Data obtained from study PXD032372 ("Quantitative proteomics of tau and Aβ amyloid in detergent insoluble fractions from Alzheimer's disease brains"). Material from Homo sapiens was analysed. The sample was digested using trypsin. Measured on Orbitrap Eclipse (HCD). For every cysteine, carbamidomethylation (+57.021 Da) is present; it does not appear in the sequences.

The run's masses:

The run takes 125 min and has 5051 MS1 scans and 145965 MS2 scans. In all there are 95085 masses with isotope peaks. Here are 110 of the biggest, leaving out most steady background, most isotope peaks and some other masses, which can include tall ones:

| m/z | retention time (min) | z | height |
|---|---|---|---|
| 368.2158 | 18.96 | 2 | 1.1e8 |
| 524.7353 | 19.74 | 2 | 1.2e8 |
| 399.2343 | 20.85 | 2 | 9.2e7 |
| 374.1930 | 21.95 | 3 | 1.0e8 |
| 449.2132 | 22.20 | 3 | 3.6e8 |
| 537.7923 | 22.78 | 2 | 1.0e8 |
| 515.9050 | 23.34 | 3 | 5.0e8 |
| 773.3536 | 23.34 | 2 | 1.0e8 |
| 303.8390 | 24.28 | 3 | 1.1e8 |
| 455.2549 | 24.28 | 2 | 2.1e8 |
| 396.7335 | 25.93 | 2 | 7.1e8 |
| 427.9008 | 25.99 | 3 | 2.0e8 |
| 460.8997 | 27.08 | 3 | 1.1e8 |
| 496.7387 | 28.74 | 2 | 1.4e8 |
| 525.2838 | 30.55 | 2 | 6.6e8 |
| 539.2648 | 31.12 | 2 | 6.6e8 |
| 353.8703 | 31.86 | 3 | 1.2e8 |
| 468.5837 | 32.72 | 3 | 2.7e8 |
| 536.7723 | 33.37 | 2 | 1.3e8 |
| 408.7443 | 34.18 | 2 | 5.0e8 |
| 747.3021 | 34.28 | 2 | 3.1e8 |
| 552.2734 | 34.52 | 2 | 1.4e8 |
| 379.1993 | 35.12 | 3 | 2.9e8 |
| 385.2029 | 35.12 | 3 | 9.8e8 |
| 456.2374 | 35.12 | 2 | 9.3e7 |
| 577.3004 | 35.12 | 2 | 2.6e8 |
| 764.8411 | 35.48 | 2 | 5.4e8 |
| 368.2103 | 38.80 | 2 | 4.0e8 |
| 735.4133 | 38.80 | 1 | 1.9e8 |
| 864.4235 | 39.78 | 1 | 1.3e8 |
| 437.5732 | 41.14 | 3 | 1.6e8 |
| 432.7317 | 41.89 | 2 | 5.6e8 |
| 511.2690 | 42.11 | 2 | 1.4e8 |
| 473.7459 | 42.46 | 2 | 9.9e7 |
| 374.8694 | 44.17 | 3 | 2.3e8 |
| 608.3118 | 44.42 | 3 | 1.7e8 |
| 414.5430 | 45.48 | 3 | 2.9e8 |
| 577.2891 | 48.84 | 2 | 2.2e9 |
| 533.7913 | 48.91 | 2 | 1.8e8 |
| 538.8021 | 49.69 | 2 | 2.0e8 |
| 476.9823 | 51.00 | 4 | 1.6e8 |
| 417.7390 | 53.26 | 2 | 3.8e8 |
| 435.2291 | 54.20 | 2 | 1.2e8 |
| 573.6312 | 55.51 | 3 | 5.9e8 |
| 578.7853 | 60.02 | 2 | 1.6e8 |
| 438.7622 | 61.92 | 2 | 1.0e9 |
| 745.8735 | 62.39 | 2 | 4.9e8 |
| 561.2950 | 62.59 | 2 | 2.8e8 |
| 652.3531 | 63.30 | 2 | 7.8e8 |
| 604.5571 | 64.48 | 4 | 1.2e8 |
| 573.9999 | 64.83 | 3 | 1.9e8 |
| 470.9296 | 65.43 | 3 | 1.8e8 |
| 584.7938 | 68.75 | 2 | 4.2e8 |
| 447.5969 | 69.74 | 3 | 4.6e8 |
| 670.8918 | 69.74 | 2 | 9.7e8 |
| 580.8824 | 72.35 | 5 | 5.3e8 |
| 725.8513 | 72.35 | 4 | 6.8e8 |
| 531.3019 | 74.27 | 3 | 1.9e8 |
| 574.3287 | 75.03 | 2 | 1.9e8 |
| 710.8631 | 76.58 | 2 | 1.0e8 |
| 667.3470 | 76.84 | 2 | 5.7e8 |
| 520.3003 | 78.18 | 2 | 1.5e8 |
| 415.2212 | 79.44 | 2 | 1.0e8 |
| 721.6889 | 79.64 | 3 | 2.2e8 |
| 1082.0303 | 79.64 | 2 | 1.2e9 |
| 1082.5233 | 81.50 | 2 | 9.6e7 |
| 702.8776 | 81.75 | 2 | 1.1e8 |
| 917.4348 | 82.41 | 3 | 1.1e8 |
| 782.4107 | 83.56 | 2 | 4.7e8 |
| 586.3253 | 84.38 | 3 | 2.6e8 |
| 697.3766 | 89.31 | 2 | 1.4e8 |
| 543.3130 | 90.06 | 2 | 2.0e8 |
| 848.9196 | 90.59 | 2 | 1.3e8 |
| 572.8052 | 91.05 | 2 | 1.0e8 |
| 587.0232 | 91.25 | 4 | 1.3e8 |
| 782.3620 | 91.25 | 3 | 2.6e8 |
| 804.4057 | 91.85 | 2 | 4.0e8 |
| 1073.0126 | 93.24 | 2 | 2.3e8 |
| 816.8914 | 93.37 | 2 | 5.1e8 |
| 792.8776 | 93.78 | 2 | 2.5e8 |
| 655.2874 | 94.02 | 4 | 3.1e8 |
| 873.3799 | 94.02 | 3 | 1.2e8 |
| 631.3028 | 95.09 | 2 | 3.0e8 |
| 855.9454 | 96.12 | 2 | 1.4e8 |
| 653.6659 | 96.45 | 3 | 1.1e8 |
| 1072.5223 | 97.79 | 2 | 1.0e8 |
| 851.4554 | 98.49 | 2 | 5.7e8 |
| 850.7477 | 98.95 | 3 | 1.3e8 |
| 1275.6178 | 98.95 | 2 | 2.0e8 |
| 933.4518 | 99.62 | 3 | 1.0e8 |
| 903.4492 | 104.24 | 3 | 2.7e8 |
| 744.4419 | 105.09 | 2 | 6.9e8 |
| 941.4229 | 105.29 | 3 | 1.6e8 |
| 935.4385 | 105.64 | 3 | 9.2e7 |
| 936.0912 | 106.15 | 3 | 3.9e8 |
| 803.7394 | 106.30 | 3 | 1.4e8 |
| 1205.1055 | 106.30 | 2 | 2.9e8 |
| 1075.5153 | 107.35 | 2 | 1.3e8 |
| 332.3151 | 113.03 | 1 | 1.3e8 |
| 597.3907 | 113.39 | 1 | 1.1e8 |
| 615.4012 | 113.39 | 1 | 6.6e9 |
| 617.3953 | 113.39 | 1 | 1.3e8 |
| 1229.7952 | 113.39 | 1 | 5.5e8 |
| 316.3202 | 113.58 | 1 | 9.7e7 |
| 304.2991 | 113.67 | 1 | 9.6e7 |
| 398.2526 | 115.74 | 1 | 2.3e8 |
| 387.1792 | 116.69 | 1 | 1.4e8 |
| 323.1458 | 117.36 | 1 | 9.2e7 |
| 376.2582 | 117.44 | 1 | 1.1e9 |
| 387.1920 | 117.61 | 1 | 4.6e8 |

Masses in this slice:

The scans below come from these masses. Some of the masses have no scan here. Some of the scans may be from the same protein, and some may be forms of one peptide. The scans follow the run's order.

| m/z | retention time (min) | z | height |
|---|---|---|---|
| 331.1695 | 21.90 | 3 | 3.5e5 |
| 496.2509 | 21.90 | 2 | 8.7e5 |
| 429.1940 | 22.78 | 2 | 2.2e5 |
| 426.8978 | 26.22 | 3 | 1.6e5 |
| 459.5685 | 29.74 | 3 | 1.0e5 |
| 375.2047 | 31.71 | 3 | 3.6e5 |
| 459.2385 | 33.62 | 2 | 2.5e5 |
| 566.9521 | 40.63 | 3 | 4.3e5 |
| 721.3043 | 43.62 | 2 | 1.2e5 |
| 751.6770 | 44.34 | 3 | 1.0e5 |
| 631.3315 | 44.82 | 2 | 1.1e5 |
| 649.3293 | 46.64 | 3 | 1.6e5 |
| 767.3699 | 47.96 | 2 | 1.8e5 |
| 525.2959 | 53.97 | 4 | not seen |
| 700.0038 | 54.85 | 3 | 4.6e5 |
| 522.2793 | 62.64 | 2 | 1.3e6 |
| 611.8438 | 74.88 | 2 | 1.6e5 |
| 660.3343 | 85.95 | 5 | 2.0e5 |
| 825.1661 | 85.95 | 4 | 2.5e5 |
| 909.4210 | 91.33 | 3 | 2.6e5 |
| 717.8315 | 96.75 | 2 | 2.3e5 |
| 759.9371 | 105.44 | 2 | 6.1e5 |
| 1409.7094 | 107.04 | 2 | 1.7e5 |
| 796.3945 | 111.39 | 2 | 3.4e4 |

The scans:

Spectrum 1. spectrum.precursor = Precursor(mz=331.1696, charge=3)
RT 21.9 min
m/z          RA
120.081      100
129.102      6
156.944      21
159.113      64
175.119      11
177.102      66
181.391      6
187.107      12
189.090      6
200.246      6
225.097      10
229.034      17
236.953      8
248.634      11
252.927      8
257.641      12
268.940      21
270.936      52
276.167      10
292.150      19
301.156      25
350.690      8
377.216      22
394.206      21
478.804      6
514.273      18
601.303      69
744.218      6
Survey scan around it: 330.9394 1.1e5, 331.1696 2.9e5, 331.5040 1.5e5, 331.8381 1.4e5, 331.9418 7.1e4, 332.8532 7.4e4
Proposed peptide: GFSVSHTTR
Estimated confidence: near certain
Other possibilities: none in contention
Explained peaks: 120.081 (Imm-F), 601.303 (y5), 177.102 (a2), 159.113 (SV-28 internal), 301.156 (y5^2), 377.216 (y3), 394.206 (y7^2), 292.150 (y5-18^2), 514.273 (y4), 257.641 (y4^2), 187.107 (SV internal), 248.634 (y4-18^2), 175.119 (y1), 225.097 (SH internal), 276.167 (y2), 350.690 (y6^2)

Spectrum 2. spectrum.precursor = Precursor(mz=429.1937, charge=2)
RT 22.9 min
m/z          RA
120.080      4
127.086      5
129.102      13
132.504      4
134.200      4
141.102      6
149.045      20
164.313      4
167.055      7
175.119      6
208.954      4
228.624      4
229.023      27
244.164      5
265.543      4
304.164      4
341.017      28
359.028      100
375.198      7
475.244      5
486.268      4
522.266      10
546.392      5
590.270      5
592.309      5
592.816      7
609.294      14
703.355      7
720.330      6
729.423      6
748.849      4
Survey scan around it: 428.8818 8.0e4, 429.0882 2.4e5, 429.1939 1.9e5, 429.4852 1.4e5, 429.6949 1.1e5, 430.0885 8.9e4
Proposed peptide: M[Oxidation]TSFAER
Estimated confidence: very likely
Other possibilities: none in contention
Explained peaks: 609.294 (y5), 522.266 (y4), 375.198 (y3), 175.119 (y1), 304.164 (y2), 120.080 (Imm-F)

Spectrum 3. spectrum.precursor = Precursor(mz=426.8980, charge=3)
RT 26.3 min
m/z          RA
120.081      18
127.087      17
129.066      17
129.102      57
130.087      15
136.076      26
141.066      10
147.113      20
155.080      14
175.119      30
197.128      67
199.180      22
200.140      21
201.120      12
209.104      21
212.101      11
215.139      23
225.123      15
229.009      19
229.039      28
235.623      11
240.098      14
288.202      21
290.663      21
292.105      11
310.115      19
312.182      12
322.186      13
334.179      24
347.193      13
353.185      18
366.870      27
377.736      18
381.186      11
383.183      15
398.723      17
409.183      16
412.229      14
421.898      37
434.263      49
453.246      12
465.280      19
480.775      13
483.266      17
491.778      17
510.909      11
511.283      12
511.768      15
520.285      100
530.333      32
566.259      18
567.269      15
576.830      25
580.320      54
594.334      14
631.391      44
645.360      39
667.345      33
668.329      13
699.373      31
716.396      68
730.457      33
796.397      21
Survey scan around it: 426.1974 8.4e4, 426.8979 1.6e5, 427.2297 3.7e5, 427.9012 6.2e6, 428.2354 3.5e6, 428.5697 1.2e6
Proposed peptide: QQLLESPAHQK
Estimated confidence: near certain
Other possibilities: none in contention
Explained peaks: 129.102 (y1-18), 580.320 (y5), 667.345 (y6), 699.373 (b6), 334.179 (y6^2), 290.663 (y5^2), 796.397 (y7), 147.113 (y1), 465.280 (b4-18), 353.185 (b3-17), 483.266 (y4), 130.087 (y1-17), 240.098 (b2-17), 412.229 (y3)

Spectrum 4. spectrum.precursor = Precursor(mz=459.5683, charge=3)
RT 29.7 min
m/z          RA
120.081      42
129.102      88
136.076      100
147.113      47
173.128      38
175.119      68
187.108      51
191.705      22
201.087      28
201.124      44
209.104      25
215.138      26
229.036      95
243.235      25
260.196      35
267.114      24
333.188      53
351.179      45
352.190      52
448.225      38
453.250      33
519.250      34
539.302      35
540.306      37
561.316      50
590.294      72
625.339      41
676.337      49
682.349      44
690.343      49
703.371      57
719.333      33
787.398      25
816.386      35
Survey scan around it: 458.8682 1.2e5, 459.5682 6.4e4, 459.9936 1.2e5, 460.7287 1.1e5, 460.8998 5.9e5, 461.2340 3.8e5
Proposed peptide: AHAAPLPEAADGTR
Estimated confidence: near certain
Other possibilities: none in contention
Explained peaks: 590.294 (y6), 175.119 (y1), 333.188 (y3), 561.316 (b6), 351.179 (b4), 816.386 (y8), 519.250 (y5), 719.333 (y7), 209.104 (b2)

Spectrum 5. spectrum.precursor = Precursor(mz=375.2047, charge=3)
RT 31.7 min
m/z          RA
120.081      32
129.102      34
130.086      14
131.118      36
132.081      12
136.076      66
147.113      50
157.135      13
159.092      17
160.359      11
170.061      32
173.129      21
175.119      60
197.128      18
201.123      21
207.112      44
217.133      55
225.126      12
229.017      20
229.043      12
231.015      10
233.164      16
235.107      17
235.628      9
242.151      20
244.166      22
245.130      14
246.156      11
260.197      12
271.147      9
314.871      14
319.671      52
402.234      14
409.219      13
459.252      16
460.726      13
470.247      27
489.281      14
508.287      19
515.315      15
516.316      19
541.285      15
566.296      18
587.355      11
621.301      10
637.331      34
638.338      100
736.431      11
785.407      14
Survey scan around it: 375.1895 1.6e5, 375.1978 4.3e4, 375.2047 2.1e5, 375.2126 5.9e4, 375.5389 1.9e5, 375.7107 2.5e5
Proposed peptide: LQPFPAHASR
Estimated confidence: near certain
Other possibilities: none in contention
Explained peaks: 638.338 (y6), 175.119 (y1), 319.671 (y6^2), 637.331 (b6-17), 120.081 (Imm-F), 470.247 (y4), 242.151 (b2), 566.296 (b5-17), 541.285 (y5), 785.407 (y7), 225.126 (b2-17), 271.147 (y5^2), 235.628 (y4^2)

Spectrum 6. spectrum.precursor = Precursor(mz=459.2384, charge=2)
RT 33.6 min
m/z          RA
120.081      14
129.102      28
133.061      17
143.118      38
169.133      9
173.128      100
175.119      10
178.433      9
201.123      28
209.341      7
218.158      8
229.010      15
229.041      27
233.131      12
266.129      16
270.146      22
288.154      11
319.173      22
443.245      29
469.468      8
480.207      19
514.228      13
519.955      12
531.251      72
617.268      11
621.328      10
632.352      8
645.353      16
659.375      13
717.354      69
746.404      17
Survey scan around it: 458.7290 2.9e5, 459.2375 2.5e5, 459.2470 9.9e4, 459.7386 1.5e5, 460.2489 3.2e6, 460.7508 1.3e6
Proposed peptide: SLSVPDSGR
Estimated confidence: near certain
Other possibilities: none in contention
Explained peaks: 173.128 (a2), 531.251 (y5), 717.354 (y7), 201.123 (b2), 319.173 (y3), 270.146 (b3-18), 266.129 (y5^2), 514.228 (y5-17), 288.154 (b3), 175.119 (y1)

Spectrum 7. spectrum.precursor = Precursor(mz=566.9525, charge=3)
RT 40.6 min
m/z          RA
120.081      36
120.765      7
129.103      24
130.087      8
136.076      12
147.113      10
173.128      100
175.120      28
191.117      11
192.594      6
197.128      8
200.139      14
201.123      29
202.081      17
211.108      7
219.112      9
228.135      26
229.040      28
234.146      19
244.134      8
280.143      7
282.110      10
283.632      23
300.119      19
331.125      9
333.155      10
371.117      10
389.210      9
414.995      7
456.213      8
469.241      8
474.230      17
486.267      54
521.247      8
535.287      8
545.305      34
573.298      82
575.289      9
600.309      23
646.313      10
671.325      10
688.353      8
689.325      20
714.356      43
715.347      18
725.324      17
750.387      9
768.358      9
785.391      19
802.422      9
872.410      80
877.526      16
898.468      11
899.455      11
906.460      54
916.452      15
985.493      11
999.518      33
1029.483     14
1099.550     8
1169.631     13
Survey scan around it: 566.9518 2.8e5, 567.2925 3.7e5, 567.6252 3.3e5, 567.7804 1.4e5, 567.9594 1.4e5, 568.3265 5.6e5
Proposed peptide: RTESVPSDINNPVDR
Estimated confidence: near certain
Other possibilities: none in contention
Explained peaks: 573.298 (b5), 872.410 (b8), 486.267 (y4), 714.356 (y6), 545.305 (a5), 175.120 (y1), 600.309 (y5), 300.119 (PSD internal), 474.230 (b4), 1029.483 (y9), 985.493 (b9), 282.110 (PSD-18 internal), 389.210 (y3), 1099.550 (b10), 469.241 (y4-17), 456.213 (b4-18)

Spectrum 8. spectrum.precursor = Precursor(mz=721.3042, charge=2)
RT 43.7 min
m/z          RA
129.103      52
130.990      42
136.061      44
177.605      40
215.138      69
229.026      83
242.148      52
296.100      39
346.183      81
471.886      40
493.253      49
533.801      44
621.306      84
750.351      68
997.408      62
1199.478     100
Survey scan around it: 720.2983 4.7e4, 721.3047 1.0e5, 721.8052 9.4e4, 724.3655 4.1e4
Proposed peptide: ELSDSCEGAFGGGR
Estimated confidence: very likely
Other possibilities: none in contention
Explained peaks: 1199.478 (y12), 621.306 (y7), 346.183 (y4), 215.138 (a2), 750.351 (y8), 997.408 (y10), 493.253 (y5)

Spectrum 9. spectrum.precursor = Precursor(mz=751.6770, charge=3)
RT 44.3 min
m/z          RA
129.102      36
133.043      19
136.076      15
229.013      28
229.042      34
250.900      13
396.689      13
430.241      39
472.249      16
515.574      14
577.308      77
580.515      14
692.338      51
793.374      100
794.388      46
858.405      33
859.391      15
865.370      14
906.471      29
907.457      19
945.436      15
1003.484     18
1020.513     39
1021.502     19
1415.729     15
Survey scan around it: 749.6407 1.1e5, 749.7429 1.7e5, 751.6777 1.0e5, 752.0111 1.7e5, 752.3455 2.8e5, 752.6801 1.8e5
Proposed peptide: KTNQQEESCQNLTDFPSAR
Estimated confidence: near certain
Other possibilities: none in contention
Explained peaks: 793.374 (y7), 577.308 (y5), 692.338 (y6), 1020.513 (y9), 430.241 (y4), 858.405 (b7), 906.471 (y8), 133.043 (Imm-C(cam)), 1003.484 (y9-17), 472.249 (b4), 945.436 (b8)

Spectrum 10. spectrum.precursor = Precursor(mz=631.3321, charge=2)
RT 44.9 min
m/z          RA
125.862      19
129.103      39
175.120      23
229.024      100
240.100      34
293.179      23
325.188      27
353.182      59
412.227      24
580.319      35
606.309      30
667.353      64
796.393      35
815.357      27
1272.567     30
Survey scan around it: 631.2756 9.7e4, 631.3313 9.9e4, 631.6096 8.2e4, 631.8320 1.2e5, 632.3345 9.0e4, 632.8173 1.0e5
Against scan 3, the neutral mass is about 17.02 Da lighter. Shared peaks include scan 3's y3, y5, y6 and y7.
Proposed peptide: [Gln->pyro-Glu]-QQLLESPAHQK
Estimated confidence: near certain
Other possibilities: none in contention
Explained peaks: 667.353 (y6), 353.182 (b3), 129.103 (y1-18), 580.319 (y5), 796.393 (y7), 240.100 (b2), 325.188 (a3), 412.227 (y3)

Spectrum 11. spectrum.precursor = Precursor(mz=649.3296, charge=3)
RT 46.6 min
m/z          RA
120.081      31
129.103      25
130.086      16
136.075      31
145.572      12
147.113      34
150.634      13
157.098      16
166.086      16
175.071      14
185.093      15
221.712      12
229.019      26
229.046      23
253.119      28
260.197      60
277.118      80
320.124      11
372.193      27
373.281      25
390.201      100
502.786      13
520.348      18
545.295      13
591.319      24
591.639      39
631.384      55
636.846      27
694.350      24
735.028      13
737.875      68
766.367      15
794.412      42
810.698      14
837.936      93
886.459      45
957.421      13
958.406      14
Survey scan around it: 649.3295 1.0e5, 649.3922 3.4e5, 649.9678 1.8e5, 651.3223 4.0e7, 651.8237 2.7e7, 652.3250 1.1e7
Proposed peptide: SSPSLSDSYSHLSGRPIR
Estimated confidence: very likely
Other possibilities: none in contention
Explained peaks: 837.936 (y15^2), 737.875 (y13^2), 886.459 (y16^2), 794.412 (y14^2), 136.075 (Imm-Y), 636.846 (y11^2), 694.350 (y12^2), 175.071 (b2), 502.786 (y9-18^2)

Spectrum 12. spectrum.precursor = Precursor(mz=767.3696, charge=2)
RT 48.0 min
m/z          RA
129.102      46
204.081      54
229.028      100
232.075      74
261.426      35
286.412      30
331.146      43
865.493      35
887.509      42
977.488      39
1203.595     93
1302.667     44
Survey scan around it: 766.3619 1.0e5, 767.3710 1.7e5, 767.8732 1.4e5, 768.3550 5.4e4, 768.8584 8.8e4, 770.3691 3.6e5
Proposed peptide: CAVSNDLTQQEIR
Estimated confidence: very likely
Other possibilities: none in contention
Explained peaks: 1203.595 (y10), 232.075 (b2), 204.081 (a2), 1302.667 (y11), 331.146 (b3), 887.509 (y7)

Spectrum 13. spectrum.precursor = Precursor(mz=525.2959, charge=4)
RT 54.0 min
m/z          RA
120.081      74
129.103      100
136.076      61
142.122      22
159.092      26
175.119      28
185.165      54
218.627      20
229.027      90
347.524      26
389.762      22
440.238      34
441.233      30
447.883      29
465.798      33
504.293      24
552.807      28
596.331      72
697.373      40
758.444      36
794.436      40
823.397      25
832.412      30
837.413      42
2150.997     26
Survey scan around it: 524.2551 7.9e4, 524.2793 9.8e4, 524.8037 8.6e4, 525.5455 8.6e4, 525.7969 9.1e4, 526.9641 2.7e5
Proposed peptide: VKAPVHFVEPLSPTGVAGHR
Estimated confidence: very likely
Other possibilities: none in contention
Explained peaks: 120.081 (Imm-F), 596.331 (y6), 794.436 (y8), 697.373 (y7), 440.238 (y4), 441.233 (y9^2), 552.807 (b10^2), 175.119 (y1), 504.293 (b9^2)

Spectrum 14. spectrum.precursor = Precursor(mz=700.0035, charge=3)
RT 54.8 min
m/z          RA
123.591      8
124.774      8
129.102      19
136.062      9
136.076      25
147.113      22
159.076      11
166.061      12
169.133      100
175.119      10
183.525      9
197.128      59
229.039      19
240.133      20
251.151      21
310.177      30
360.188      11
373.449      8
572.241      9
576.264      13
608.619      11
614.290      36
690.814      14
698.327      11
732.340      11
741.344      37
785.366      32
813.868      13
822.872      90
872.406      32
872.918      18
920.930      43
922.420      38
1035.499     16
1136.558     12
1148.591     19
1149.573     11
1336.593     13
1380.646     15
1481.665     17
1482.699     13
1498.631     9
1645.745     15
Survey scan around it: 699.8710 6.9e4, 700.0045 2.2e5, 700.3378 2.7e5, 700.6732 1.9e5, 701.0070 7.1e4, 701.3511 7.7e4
Proposed peptide: ASVPVYTDETLHSTTGEYK
Estimated confidence: near certain
Other possibilities: none in contention
Explained peaks: 169.133 (VP-28 internal), 822.872 (y14^2), 197.128 (VP internal), 920.930 (y16^2), 922.420 (y8), 741.344 (y13^2), 614.290 (y16^3), 785.366 (y7), 872.406 (y15^2), 310.177 (y2), 136.076 (Imm-Y), 147.113 (y1), 251.151 (LH internal), 240.133 (b3-18), 129.102 (y1-18), 1481.665 (y13), 1035.499 (y9), 1380.646 (y12), 690.814 (y12^2), 813.868 (y14-18^2), 576.264 (PVYTD internal), 1136.558 (y10), 698.327 (y6), 732.340 (y13-18^2), 159.076 (b2), 360.188 (PVY internal)

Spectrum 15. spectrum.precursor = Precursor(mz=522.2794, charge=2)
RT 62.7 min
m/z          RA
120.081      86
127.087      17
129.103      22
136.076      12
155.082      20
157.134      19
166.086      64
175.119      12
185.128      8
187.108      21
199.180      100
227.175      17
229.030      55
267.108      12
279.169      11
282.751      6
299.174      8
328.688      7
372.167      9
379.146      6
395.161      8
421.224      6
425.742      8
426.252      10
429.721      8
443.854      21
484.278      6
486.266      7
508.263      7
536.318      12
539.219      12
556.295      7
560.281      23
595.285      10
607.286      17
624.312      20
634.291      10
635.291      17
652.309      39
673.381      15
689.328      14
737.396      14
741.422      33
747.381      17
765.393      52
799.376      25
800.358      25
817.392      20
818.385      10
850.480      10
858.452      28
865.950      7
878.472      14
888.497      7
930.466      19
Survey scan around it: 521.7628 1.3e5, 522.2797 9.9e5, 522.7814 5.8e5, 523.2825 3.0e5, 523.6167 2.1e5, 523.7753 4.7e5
Proposed peptide: LLQEHSGIF
Estimated confidence: near certain
Other possibilities: none in contention
Explained peaks: 199.180 (a2), 120.081 (Imm-F), 166.086 (y1), 765.393 (b7), 800.358 (y7-17), 799.376 (y7-18), 560.281 (y5), 817.392 (y7), 930.466 (y8), 227.175 (b2), 747.381 (b7-18), 737.396 (a7), 689.328 (y6), 878.472 (b8), 267.108 (EH internal), 279.169 (y2), 850.480 (a8), 484.278 (b4)

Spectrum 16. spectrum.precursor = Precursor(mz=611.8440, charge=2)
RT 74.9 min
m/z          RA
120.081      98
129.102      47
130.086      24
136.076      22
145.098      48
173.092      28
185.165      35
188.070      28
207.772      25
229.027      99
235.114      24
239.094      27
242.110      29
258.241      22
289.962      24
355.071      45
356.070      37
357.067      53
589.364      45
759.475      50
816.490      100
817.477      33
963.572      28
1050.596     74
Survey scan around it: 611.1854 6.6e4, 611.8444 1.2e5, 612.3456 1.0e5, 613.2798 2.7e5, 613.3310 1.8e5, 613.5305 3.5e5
Proposed peptide: TASFGGITVLTR
Estimated confidence: very likely
Other possibilities: none in contention
Explained peaks: 816.490 (y8), 120.081 (Imm-F), 1050.596 (y10), 759.475 (y7), 145.098 (a2), 589.364 (y5), 242.110 (b3-18), 173.092 (b2), 963.572 (y9)

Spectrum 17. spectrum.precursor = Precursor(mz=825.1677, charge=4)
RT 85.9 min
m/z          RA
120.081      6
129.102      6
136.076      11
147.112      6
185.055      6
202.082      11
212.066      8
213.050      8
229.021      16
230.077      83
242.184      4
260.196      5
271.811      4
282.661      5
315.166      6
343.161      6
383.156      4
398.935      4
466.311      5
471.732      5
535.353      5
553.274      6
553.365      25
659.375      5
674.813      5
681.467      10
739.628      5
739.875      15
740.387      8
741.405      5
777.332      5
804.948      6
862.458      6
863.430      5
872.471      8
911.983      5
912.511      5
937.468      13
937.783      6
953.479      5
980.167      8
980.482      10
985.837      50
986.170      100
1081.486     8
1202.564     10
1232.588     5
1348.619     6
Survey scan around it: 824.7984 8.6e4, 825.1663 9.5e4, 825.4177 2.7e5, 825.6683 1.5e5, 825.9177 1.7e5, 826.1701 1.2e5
Proposed peptide: DNIPEDLRDPFYVDQYEQEHIKPPVIK
Estimated confidence: near certain
Other possibilities: none in contention
Explained peaks: 986.170 (y24^3 13C), 230.077 (b2), 985.837 (y24^3), 553.365 (y5), 739.875 (y24^4 13C), 202.082 (a2), 136.076 (Imm-Y), 681.467 (y6), 980.482 (b24^3), 213.050 (b2-17), 212.066 (b2-18), 147.112 (y1), 343.161 (b3), 120.081 (Imm-F), 129.102 (y1-18), 862.458 (y14^2), 315.166 (a3), 804.948 (y13^2), 911.983 (y15^2), 739.628 (y24^4), 659.375 (y11^2), 260.196 (y2), 466.311 (y8^2), 953.479 (b8)

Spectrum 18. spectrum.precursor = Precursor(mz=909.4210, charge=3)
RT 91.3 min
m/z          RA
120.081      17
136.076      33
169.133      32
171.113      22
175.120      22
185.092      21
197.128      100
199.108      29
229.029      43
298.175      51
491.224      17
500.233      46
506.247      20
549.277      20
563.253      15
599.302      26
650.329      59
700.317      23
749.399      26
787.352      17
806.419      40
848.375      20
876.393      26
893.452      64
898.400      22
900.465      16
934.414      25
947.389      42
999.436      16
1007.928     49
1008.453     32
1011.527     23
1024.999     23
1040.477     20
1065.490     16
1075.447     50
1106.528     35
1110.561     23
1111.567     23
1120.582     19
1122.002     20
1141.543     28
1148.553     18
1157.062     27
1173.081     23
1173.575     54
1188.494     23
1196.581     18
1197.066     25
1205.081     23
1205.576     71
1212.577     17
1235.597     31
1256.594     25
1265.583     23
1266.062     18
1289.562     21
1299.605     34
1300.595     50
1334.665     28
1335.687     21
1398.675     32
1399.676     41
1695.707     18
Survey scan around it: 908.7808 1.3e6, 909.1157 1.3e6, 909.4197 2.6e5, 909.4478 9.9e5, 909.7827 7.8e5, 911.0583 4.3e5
Proposed peptide: VPSSLDIFTAYNETLQCSHECVR
Estimated confidence: near certain
Other possibilities: none in contention
Explained peaks: 197.128 (b2), 1075.447 (y8), 1007.928 (y16^2), 500.233 (PSSLD internal), 947.389 (y7), 136.076 (Imm-Y), 169.133 (a2), 599.302 (b6), 934.414 (y15^2), 700.317 (y5), 1265.583 (y21^2), 175.120 (y1), 1289.562 (y10), 848.375 (y13^2), 1122.002 (y18^2), 1695.707 (y13), 120.081 (Imm-F), 787.352 (y6), 999.436 (y16-17^2), 563.253 (y4)
Apparently also in the isolation window: LTTPTYGDLNHLVSATM[Oxidation]SGVTTCLR, 3+, precursor 908.78. Ions: 650.329 (y5), 749.399 (y6), 806.419 (y7), 893.452 (y8), 1212.577 (y11), 1299.605 (y12), 1398.675 (y13)

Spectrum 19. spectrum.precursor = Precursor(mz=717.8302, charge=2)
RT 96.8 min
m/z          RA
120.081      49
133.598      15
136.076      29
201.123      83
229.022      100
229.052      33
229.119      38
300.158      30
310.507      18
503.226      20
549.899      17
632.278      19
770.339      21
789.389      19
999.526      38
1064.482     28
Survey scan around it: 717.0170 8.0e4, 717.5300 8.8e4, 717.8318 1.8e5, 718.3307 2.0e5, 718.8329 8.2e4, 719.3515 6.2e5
Proposed peptide: DIAAGDFIEHAEF
Estimated confidence: very likely
Other possibilities: none in contention
Explained peaks: 201.123 (a2), 120.081 (Imm-F), 229.119 (b2), 300.158 (b3), 1064.482 (y9), 503.226 (y4), 632.278 (y5)

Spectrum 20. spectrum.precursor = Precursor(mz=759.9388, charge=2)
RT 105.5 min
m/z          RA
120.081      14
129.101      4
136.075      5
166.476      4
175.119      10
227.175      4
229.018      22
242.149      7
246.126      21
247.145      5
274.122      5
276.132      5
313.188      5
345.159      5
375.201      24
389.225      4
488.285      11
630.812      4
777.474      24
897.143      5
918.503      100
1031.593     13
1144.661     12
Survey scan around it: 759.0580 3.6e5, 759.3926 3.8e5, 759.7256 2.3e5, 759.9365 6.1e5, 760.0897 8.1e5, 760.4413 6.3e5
Proposed peptide: VFQLLPSFPTLTR
Estimated confidence: very likely
Other possibilities: none in contention
Explained peaks: 918.503 (y8), 375.201 (b3), 120.081 (Imm-F), 1031.593 (y9), 1144.661 (y10), 488.285 (b4), 175.119 (y1), 242.149 (QL internal), 247.145 (b2), 276.132 (FQ internal), 227.175 (LL internal)

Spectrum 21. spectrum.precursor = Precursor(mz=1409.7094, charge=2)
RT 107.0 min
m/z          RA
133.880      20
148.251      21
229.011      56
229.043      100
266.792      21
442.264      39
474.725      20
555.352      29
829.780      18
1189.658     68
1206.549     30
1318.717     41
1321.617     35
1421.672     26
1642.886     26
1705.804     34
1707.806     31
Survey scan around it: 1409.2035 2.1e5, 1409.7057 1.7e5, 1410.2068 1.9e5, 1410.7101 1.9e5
Proposed peptide: VISAALLEDTVGEVVDVNECDLSIEK selected as M+1
Estimated confidence: toss-up
Other possibilities: none in contention
Explained peaks: 442.264 (b5), 1321.617 (y11), 1705.804 (y15), 1206.549 (y10), 555.352 (b6)

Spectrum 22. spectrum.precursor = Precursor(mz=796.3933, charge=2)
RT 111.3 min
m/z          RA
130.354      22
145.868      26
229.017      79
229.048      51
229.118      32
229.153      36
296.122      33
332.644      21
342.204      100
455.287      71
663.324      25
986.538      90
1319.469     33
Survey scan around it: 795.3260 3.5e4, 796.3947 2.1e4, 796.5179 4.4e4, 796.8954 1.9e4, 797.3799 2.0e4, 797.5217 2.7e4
Proposed peptide: [Gln->pyro-Glu]-QSPYFPLLEDLMR
Estimated confidence: very likely
Other possibilities: none in contention
Explained peaks: 986.538 (y8), 296.122 (b3), 663.324 (y5)

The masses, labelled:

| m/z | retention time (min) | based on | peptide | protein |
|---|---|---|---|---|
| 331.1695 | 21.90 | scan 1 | GFSVSHTTR | GUK1 |
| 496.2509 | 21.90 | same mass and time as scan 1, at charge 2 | GFSVSHTTR | GUK1 |
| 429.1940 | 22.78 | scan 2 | M[Oxidation]TSFAER | CAMSAP1 (or a close relative) |
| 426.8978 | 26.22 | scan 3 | QQLLESPAHQK | CAMSAP1 |
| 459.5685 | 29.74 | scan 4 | AHAAPLPEAADGTR | KSR1 |
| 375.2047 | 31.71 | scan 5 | LQPFPAHASR | a variant or close relative of GIT2 |
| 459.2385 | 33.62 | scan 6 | SLSVPDSGR | GIGYF1 |
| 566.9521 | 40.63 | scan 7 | RTESVPSDINNPVDR | KSR1 |
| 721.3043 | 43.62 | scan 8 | ELSDSCEGAFGGGR | WNK2 |
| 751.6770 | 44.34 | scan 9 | KTNQQEESCQNLTDFPSAR | AJAP1 |
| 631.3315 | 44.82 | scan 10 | [Gln->pyro-Glu]-QQLLESPAHQK | CAMSAP1 |
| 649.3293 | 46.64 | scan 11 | SSPSLSDSYSHLSGRPIR | GIGYF1 |
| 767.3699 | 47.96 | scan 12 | CAVSNDLTQQEIR | KSR1 |
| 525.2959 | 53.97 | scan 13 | VKAPVHFVEPLSPTGVAGHR | CAMSAP1 |
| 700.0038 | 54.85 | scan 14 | ASVPVYTDETLHSTTGEYK | AJAP1 |
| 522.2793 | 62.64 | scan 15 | LLQEHSGIF | GUK1 |
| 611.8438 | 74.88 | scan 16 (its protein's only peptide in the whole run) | TASFGGITVLTR | ARPP21 (rests on one peptide) |
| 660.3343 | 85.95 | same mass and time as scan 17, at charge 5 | DNIPEDLRDPFYVDQYEQEHIKPPVIK | CAMSAP1 |
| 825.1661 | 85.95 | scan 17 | DNIPEDLRDPFYVDQYEQEHIKPPVIK | CAMSAP1 |
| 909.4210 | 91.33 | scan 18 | VPSSLDIFTAYNETLQCSHECVR | AJAP1 |
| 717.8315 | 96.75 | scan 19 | DIAAGDFIEHAEF | GUK1 |
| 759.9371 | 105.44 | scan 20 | VFQLLPSFPTLTR | KSR1 |
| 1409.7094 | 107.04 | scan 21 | VISAALLEDTVGEVVDVNECDLSIEK selected as M+1 (uncertain) | CAMSAP1, if the peptide is right |
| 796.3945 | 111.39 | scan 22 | [Gln->pyro-Glu]-QSPYFPLLEDLMR | CAMSAP1 |

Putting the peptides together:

- Scans 1, 15 and 19: 3 peptides of Guanylate kinase (GUK1, Q16774). These scans cover residues 24-41 and 64-76 of its 197 residues.
- Scans 2, 3, 10, 13, 17 and 22: 5 peptides of Calmodulin-regulated spectrin-associated protein 1 (CAMSAP1, Q5T5Y3). These scans cover residues 54-80, 212-222, 234-246, 814-820 and 1069-1088 of its 1602 residues. 1 of the peptides could also come from a close relative. Scan 21 may belong here too.
- Scans 4, 7, 12 and 20: 4 peptides of Kinase suppressor of Ras 1 (KSR1, Q8IVT5). These scans cover residues 62-74, 296-308, 403-417 and 531-544 of its 923 residues.
- Scans 6 and 11: 2 peptides of GRB10-interacting GYF protein 1 (GIGYF1, O75420). These scans cover residues 636-644 and 862-879 of its 1035 residues.
- Scans 9, 14 and 18: 3 peptides of Adherens junction-associated protein 1 (AJAP1, Q9UKB5). These scans cover residues 321-381 of its 411 residues.